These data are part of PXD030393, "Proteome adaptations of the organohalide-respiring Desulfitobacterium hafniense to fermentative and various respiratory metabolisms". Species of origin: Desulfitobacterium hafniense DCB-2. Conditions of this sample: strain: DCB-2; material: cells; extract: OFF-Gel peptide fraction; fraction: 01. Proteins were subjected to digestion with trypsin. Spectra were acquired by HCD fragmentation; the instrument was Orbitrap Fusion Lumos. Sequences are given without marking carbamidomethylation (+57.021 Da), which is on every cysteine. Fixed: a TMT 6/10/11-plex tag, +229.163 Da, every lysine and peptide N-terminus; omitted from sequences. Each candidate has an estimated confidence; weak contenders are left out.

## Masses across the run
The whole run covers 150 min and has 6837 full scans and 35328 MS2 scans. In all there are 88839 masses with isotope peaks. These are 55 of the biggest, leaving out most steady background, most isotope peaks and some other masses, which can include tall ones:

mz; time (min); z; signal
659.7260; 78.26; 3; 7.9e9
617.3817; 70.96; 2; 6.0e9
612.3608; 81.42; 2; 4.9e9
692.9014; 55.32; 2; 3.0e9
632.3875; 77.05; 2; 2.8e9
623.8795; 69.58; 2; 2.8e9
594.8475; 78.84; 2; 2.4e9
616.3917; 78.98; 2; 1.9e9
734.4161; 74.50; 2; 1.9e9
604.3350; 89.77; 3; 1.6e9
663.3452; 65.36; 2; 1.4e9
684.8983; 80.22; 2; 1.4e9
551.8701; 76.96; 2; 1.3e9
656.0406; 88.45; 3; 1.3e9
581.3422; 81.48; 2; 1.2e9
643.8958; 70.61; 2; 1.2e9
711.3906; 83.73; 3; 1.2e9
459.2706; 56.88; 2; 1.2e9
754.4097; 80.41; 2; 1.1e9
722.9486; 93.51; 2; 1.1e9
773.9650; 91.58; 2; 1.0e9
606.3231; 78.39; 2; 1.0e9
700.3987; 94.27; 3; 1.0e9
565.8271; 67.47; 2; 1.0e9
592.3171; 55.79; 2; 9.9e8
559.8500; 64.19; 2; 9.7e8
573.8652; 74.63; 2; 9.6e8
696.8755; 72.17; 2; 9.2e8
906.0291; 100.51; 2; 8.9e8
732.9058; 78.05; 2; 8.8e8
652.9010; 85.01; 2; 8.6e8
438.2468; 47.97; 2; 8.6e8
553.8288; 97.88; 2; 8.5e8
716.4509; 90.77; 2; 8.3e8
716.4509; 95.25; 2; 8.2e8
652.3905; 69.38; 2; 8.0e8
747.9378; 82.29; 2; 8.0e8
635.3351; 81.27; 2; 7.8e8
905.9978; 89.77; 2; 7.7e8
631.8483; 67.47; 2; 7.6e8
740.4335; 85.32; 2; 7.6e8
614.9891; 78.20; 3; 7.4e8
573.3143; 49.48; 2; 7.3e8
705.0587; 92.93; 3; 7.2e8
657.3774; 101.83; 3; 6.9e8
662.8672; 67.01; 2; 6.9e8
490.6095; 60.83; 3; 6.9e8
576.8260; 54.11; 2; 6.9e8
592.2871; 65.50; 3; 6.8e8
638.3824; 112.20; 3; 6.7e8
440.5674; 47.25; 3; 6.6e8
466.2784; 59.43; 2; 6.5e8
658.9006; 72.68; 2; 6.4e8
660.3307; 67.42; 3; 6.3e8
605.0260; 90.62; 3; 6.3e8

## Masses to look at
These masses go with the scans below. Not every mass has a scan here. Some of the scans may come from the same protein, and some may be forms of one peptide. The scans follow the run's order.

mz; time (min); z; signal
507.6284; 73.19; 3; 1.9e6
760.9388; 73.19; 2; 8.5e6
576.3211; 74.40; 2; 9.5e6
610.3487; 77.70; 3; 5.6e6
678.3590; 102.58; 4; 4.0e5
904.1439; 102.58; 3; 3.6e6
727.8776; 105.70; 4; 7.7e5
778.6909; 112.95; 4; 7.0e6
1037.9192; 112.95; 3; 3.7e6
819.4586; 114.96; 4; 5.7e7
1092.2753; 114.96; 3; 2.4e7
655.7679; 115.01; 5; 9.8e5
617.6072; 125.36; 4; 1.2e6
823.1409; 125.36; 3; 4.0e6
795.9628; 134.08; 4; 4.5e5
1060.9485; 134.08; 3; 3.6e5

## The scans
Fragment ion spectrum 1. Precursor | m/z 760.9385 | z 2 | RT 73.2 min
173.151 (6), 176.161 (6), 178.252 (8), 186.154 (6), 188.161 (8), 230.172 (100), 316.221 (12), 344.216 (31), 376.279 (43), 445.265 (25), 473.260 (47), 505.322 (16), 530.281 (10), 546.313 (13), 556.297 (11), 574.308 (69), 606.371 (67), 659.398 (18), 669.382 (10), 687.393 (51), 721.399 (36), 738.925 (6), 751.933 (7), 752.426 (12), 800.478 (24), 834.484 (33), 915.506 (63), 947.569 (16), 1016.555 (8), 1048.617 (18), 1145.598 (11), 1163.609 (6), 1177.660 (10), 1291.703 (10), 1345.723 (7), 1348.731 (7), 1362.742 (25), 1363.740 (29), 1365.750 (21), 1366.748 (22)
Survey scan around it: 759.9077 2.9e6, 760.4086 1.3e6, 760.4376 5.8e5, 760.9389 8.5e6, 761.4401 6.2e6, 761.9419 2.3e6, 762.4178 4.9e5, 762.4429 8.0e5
Proposed sequence: NETIIDTEK, 99%
Matched peaks: 230.172 = cleaved tag; 574.308 = b_3; 606.371 = y_3; 915.506 = b_6; 687.393 = b_4; 473.260 = b_2; 376.279 = y_1; 721.399 = y_4; 834.484 = y_5; 344.216 = b_1; 445.265 = a_2; 800.478 = b_5; 1048.617 = y_7; 659.398 = a_4; 505.322 = y_2; 947.569 = y_6; 546.313 = a_3; 316.221 = a_1; 752.426 = precursor-NH3++; 556.297 = b_3-H2O; 1145.598 = b_8; 1177.660 = y_8; 669.382 = b_4-H2O; 1016.555 = b_7; 751.933 = precursor-H2O++

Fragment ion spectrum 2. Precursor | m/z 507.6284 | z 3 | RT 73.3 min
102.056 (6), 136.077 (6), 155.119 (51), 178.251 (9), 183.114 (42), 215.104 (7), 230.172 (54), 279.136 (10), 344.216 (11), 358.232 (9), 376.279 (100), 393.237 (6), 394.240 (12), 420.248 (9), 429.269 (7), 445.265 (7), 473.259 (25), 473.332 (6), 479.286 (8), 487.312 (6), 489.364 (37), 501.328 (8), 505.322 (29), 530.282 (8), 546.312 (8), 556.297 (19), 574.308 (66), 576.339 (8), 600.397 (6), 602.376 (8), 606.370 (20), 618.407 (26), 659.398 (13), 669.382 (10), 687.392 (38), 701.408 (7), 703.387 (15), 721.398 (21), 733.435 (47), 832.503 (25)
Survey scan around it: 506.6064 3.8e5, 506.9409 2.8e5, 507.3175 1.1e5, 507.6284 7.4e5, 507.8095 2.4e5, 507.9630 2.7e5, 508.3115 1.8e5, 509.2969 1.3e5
Same neutral mass as scan 1, at another charge and at about the same time. Recurring here: that scan's b_1, b_2, b_3, b_4, y_1, y_2, y_3 and y_4.
Proposed sequence: NETIIDTEK, 99%
Matched peaks: 376.279 = y_1; 574.308 = b_3; 230.172 = cleaved tag; 687.392 = b_4; 505.322 = y_2; 473.259 = b_2; 721.398 = y_4; 606.370 = y_3; 556.297 = b_3-H2O; 703.387 = y_4-H2O; 659.398 = a_4; 344.216 = b_1; 669.382 = b_4-H2O; 546.312 = a_3; 445.265 = a_2; 487.312 = y_2-H2O; 102.056 = imm E

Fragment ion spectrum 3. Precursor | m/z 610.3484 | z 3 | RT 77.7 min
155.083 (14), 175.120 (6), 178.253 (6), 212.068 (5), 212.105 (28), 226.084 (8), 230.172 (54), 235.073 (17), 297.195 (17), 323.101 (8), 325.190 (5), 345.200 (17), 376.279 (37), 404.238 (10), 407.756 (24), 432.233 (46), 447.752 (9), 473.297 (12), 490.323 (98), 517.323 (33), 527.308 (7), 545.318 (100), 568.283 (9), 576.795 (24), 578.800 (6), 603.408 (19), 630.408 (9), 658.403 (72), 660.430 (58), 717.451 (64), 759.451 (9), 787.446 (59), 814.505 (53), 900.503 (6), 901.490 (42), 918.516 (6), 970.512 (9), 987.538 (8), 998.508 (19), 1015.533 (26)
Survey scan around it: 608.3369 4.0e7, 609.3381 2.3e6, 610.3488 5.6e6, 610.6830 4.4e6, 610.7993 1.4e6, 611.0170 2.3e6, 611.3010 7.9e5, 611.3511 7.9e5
Proposed sequence: DSIIENNPGGINK, 99%
Matched peaks: 545.318 = b_3; 490.323 = y_2; 658.403 = b_4; 717.451 = y_5; 787.446 = b_5; 660.430 = y_4; 230.172 = cleaved tag; 814.505 = y_6; 432.233 = b_2; 901.490 = b_6; 376.279 = y_1; 517.323 = a_3; 212.105 = int(NP); 1015.533 = b_7; 407.756 = y_6++; 603.408 = y_3; 998.508 = b_7-NH3; 345.200 = b_1; 155.083 = int(PG); 473.297 = y_2-NH3; 404.238 = a_2; 630.408 = a_4; 759.451 = a_5; 987.538 = a_7; 527.308 = b_3-H2O; 325.190 = int(PGGI)

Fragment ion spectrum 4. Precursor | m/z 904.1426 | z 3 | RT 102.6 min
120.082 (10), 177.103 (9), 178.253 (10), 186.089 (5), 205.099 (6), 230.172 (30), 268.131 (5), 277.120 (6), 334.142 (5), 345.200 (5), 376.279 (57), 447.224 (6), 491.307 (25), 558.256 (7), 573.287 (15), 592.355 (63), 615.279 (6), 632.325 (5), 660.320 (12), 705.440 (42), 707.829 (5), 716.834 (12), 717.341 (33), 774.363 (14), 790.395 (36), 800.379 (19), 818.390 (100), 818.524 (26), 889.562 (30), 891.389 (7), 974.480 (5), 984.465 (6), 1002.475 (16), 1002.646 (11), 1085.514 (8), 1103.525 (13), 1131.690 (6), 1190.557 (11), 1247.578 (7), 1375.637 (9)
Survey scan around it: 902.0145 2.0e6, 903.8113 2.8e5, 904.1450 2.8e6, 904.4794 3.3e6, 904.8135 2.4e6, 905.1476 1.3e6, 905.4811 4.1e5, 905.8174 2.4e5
Proposed sequence: DGGNSGTPSTSGQGFEIALITDK, 99%
Matched peaks: 818.390 = b_7; 592.355 = y_3; 376.279 = y_1; 705.440 = y_4; 790.395 = a_7; 717.341 = b_6; 889.562 = y_6; 230.172 = cleaved tag; 818.524 = y_5; 491.307 = y_2; 800.379 = b_7-H2O; 1002.475 = b_9; 573.287 = b_4; 1103.525 = b_10; 660.320 = b_5; 1002.646 = y_7; 1190.557 = b_11; 120.082 = imm F; 1375.637 = b_13; 177.103 = int(GF-CO); 1085.514 = b_10-H2O; 558.256 = int(PSTSGQ); 1247.578 = b_12; 277.120 = int(FE); 205.099 = int(GF); 447.224 = int(GFEI); 984.465 = b_9-H2O; 1131.690 = y_8; 334.142 = int(GFE); 345.200 = b_1; 632.325 = a_5; 186.089 = int(GQ); 974.480 = a_9

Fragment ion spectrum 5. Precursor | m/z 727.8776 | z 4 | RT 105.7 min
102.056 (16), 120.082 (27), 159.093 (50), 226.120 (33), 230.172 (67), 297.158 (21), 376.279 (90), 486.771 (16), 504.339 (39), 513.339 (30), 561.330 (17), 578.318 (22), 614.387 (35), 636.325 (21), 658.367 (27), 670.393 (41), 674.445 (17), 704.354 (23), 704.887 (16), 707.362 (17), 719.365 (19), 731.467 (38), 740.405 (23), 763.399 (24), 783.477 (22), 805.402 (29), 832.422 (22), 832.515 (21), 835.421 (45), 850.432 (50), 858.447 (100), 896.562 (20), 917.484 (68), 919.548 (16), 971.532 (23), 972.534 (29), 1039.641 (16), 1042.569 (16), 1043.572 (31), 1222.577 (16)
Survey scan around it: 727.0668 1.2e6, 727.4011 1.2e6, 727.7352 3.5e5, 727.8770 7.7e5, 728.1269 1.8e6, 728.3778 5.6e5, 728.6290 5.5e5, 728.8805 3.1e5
Proposed sequence: SFNQGSWEGVVEFAEANNVTHK, 90%
Matched peaks: 376.279 = y_1; 230.172 = cleaved tag; 159.093 = imm W; 850.432 = b_6; 614.387 = y_3; 513.339 = y_2; 120.082 = imm F; 763.399 = b_5; 832.422 = b_6-H2O; 578.318 = b_3; 1222.577 = b_9; 102.056 = imm E

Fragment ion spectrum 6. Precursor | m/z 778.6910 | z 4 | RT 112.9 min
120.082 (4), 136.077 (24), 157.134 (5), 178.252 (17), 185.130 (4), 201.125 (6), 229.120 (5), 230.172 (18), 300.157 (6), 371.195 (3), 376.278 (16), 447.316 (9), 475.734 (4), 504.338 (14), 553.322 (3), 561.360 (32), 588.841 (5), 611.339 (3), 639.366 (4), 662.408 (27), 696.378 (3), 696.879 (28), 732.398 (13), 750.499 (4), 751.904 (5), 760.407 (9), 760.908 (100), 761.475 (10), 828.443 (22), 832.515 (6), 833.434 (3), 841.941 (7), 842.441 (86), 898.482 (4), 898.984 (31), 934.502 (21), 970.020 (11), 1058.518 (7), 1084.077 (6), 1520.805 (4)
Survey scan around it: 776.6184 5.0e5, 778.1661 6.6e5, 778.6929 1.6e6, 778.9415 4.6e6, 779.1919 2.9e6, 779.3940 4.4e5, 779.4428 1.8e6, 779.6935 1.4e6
Proposed sequence: YKPEEATDAGYLAAIDLAVTGGAK, 99%
Matched peaks: 760.908 = b_10++; 842.441 = b_11++; 561.360 = y_4; 898.984 = b_12++; 696.879 = b_8++; 662.408 = y_5; 136.077 = imm Y; 934.502 = b_13++; 230.172 = cleaved tag; 376.278 = y_1; 504.338 = y_3; 732.398 = b_9++; 970.020 = b_14++; 761.475 = y_6; 447.316 = y_2; 832.515 = y_7; 300.157 = int(AID); 201.125 = int(VT); 1084.077 = b_16++; 157.134 = int(LA-CO); 751.904 = b_10-H2O++; 229.120 = int(ID); 588.841 = b_6++; 639.366 = b_7++; 185.130 = int(LA); 750.499 = b_2; 1520.805 = b_10; 553.322 = b_5++; 833.434 = b_11-H2O++; 371.195 = int(AAID)

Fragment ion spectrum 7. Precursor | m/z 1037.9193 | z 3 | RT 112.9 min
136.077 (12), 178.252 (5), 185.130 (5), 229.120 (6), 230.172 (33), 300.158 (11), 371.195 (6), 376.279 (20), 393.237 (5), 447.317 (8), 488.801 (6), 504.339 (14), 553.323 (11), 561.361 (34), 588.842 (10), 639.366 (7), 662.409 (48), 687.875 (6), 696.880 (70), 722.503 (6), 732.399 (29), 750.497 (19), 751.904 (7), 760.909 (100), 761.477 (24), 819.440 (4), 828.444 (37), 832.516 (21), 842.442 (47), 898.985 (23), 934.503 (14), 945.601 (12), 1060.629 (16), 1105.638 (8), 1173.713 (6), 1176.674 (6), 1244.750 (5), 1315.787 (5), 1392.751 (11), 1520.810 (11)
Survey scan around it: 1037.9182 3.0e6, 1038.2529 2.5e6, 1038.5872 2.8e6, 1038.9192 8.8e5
Same neutral mass as scan 6, at another charge and at about the same time. Shared peaks include that scan's b_13++, y_1, y_2, y_3, y_4, y_5, y_6 and y_7.
Proposed sequence: YKPEEATDAGYLAAIDLAVTGGAK, 99%
Matched peaks: 760.909 = b_10++; 696.880 = b_8++; 662.409 = y_5; 842.442 = b_11++; 561.361 = y_4; 230.172 = cleaved tag; 732.399 = b_9++; 761.477 = y_6; 898.985 = b_12++; 832.516 = y_7; 376.279 = y_1; 750.497 = b_2; 1060.629 = y_9; 504.339 = y_3; 934.503 = b_13++; 945.601 = y_8; 136.077 = imm Y; 1520.810 = b_10; 300.158 = int(AID); 553.323 = b_5++; 1392.751 = b_8; 588.842 = b_6++; 1105.638 = b_5; 447.317 = y_2; 751.904 = b_10-H2O++; 639.366 = b_7++; 488.801 = b_4++; 1173.713 = y_10; 687.875 = b_8-H2O++; 371.195 = int(AAID); 722.503 = a_2; 229.120 = int(ID); 1176.674 = b_6; 1244.750 = y_11; 393.237 = b_1; 185.130 = int(LA); 1315.787 = y_12

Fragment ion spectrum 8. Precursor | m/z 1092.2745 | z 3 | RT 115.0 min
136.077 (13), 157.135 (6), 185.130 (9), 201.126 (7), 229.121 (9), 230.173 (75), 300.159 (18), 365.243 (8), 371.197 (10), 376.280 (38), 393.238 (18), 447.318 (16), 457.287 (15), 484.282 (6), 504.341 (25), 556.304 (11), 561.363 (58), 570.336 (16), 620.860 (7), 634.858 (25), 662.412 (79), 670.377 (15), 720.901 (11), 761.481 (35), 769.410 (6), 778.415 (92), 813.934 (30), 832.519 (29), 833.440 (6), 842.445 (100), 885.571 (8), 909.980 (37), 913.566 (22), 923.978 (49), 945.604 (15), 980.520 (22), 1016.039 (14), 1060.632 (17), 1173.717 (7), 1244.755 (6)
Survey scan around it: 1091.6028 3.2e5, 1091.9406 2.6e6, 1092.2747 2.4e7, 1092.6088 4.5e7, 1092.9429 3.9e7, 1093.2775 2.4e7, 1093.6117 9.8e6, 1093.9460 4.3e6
Against scan 7, this peptide measures about 163.07 Da heavier. Shared peaks include that scan's y_4, y_5, y_6, y_7, y_8, y_9, y_10 and y_11. Shifted by that mass, divided by the ion's charge: scan 7's b_2 to 913.566 (b_3 here), b_4++ to 570.336 (b_5++ here), b_5++ to 634.858 (b_6++ here), b_6++ to 670.377 (b_7++ here), b_7++ to 720.901 (b_8++ here).
Proposed sequence: YYKPEEATDAGYLAAIDLAVTGGAK, 99%
Matched peaks: 842.445 = b_11++; 778.415 = b_9++; 662.412 = y_5; 230.173 = cleaved tag; 561.363 = y_4; 923.978 = b_12++; 376.280 = y_1; 761.481 = y_6; 813.934 = b_10++; 832.519 = y_7; 634.858 = b_6++; 504.341 = y_3; 913.566 = b_3; 980.520 = b_13++; 300.159 = int(AID); 393.238 = b_1; 1060.632 = y_9; 447.318 = y_2; 570.336 = b_5++; 457.287 = b_3++; 670.377 = b_7++; 945.604 = y_8; 1016.039 = b_14++; 136.077 = imm Y; 556.304 = b_2; 720.901 = b_8++; 371.197 = int(AAID); 229.121 = int(ID); 185.130 = int(LA); 885.571 = a_3; 365.243 = a_1; 1173.717 = y_10; 201.126 = int(VT); 769.410 = b_9-H2O++; 833.440 = b_11-H2O++; 1244.755 = y_11; 157.135 = int(LA-CO)

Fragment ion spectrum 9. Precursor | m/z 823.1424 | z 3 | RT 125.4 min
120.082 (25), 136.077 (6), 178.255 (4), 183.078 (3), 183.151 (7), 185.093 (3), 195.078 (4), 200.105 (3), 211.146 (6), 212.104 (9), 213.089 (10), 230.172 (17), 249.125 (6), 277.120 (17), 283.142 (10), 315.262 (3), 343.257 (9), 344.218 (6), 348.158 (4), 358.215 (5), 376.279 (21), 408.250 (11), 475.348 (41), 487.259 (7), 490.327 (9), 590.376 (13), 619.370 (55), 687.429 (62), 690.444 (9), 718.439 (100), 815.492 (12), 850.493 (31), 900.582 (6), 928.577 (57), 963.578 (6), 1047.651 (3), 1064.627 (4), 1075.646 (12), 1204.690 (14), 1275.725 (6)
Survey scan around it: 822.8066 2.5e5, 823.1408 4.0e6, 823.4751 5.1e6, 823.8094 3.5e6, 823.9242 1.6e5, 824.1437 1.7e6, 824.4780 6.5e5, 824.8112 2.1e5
Proposed sequence: LFEVPIFEAQTIYPDVK, 99%
Matched peaks: 718.439 = b_4; 687.429 = y_4; 928.577 = b_6; 619.370 = b_3; 475.348 = y_2; 850.493 = y_5; 120.082 = imm F; 376.279 = y_1; 230.172 = cleaved tag; 277.120 = int(FE); 1204.690 = b_8; 590.376 = y_3; 1075.646 = b_7; 815.492 = b_5; 213.089 = int(PD); 690.444 = a_4; 343.257 = b_1; 490.327 = b_2; 487.259 = int(PIFE); 183.151 = int(PI-CO); 211.146 = int(PI); 344.218 = y_4++; 1275.725 = b_9; 900.582 = a_6; 136.077 = imm Y; 963.578 = y_6; 249.125 = int(FE-CO); 358.215 = int(PIF); 1064.627 = y_7; 348.158 = int(FEA); 1047.651 = a_7; 185.093 = int(PD-CO); 200.105 = int(AQ); 315.262 = a_1

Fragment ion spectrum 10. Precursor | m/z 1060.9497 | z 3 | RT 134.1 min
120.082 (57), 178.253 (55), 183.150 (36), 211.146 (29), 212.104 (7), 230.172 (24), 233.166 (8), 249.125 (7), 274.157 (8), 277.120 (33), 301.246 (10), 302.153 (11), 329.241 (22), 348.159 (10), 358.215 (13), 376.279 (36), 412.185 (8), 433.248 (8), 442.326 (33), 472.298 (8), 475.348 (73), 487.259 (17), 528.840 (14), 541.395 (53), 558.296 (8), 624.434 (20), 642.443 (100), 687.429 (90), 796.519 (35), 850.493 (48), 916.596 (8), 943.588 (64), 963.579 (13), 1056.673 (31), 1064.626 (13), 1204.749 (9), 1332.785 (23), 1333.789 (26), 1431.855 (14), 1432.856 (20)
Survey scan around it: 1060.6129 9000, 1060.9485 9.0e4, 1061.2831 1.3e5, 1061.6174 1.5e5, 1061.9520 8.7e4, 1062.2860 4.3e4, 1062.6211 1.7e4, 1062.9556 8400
Relative to scan 9, this peptide measures about 713.42 Da heavier. Shared peaks include that scan's y_1, y_2, y_4, y_5, y_6 and y_7. Moved by the same mass: that scan's b_1 to 1056.673 (b_8 here), b_3 to 1332.785 (b_10 here), b_4 to 1431.855 (b_11 here).
Proposed sequence: VIVTPGFLFEVPIFEAQTIYPDVK, 99%
Matched peaks: 642.443 = b_4; 687.429 = y_4; 475.348 = y_2; 943.588 = b_7; 120.082 = imm F; 541.395 = b_3; 850.493 = y_5; 376.279 = y_1; 183.150 = int(PI-CO); 796.519 = b_6; 442.326 = b_2; 277.120 = int(FE); 1056.673 = b_8; 211.146 = int(PI); 1333.789 = b_10 iso1; 230.172 = cleaved tag; 1332.785 = b_10; 329.241 = b_1; 1432.856 = b_11 iso1; 624.434 = b_4-H2O; 487.259 = int(PIFE); 1431.855 = b_11; 963.579 = y_6; 1064.626 = y_7; 358.215 = int(PIF); 302.153 = int(PGF); 301.246 = a_1; 348.159 = int(FEA); 558.296 = int(PIFEA); 249.125 = int(FE-CO)

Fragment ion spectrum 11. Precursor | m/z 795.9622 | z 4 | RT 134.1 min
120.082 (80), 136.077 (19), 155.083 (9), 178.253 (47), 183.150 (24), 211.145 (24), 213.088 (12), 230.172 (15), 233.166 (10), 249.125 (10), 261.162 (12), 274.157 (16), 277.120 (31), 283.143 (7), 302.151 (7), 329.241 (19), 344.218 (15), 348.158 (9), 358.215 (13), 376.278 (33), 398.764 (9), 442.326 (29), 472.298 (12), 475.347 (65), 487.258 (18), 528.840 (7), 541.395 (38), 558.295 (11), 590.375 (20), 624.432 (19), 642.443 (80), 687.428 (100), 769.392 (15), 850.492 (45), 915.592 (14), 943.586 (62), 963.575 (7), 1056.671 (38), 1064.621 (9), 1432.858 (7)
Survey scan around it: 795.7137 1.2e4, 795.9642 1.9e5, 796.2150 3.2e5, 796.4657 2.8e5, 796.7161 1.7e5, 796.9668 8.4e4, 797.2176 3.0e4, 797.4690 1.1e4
The same neutral mass as scan 10, in a different charge state and at about the same time. Shared peaks include scan 10's b_7, b_8, y_1, y_2, y_4, y_5, y_6 and y_7.
Proposed sequence: VIVTPGFLFEVPIFEAQTIYPDVK, 99%
Matched peaks: 687.428 = y_4; 120.082 = imm F; 642.443 = b_4; 475.347 = y_2; 943.586 = b_7; 850.492 = y_5; 541.395 = b_3; 1056.671 = b_8; 376.278 = y_1; 277.120 = int(FE); 442.326 = b_2; 183.150 = int(PI-CO); 211.145 = int(PI); 590.375 = y_3; 624.432 = b_4-H2O; 329.241 = b_1; 136.077 = imm Y; 487.258 = int(PIFE); 344.218 = y_4++; 230.172 = cleaved tag; 915.592 = a_7; 358.215 = int(PIF); 213.088 = int(PD); 261.162 = int(FL); 558.295 = int(PIFEA); 249.125 = int(FE-CO); 233.166 = int(FL-CO); 348.158 = int(FEA); 1064.621 = y_7; 155.083 = int(PG); 963.575 = y_6; 302.151 = int(PGF)

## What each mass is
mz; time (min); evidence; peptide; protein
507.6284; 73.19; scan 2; NETIIDTEK; Uncharacterized protein (B8FRR3)
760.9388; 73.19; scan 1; NETIIDTEK; Uncharacterized protein (B8FRR3)
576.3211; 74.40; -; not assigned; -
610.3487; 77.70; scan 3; DSIIENNPGGINK; Uncharacterized protein (B8FRR3)
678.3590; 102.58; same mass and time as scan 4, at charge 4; DGGNSGTPSTSGQGFEIALITDK; Basic membrane lipoprotein (B8FSS9)
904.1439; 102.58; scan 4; DGGNSGTPSTSGQGFEIALITDK; Basic membrane lipoprotein (B8FSS9)
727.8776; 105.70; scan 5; SFNQGSWEGVVEFAEANNVTHK; Basic membrane lipoprotein (B8FSS9)
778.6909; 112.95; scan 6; YKPEEATDAGYLAAIDLAVTGGAK; Basic membrane lipoprotein (B8FSS9)
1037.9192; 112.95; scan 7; YKPEEATDAGYLAAIDLAVTGGAK; Basic membrane lipoprotein (B8FSS9)
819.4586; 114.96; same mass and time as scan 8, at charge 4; YYKPEEATDAGYLAAIDLAVTGGAK; Basic membrane lipoprotein (B8FSS9)
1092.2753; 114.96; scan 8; YYKPEEATDAGYLAAIDLAVTGGAK; Basic membrane lipoprotein (B8FSS9)
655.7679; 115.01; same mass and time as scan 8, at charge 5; YYKPEEATDAGYLAAIDLAVTGGAK; Basic membrane lipoprotein (B8FSS9)
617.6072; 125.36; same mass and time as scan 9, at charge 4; LFEVPIFEAQTIYPDVK; Basic membrane lipoprotein (B8FSS9)
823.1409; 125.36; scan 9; LFEVPIFEAQTIYPDVK; Basic membrane lipoprotein (B8FSS9)
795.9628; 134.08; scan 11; VIVTPGFLFEVPIFEAQTIYPDVK; Basic membrane lipoprotein (B8FSS9)
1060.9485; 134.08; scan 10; VIVTPGFLFEVPIFEAQTIYPDVK; Basic membrane lipoprotein (B8FSS9)

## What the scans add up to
- Scans 1, 2 and 3: 2 peptides of Uncharacterized protein (Dhaf_3807, B8FRR3). These scans cover residues 34-46 and 330-338 of its 342 residues.
- Scans 4, 5, 6, 7, 8, 9, 10 and 11: 6 peptides of Basic membrane lipoprotein (Dhaf_2259, B8FSS9). These scans cover residues 30-52 and 59-129 of its 394 residues.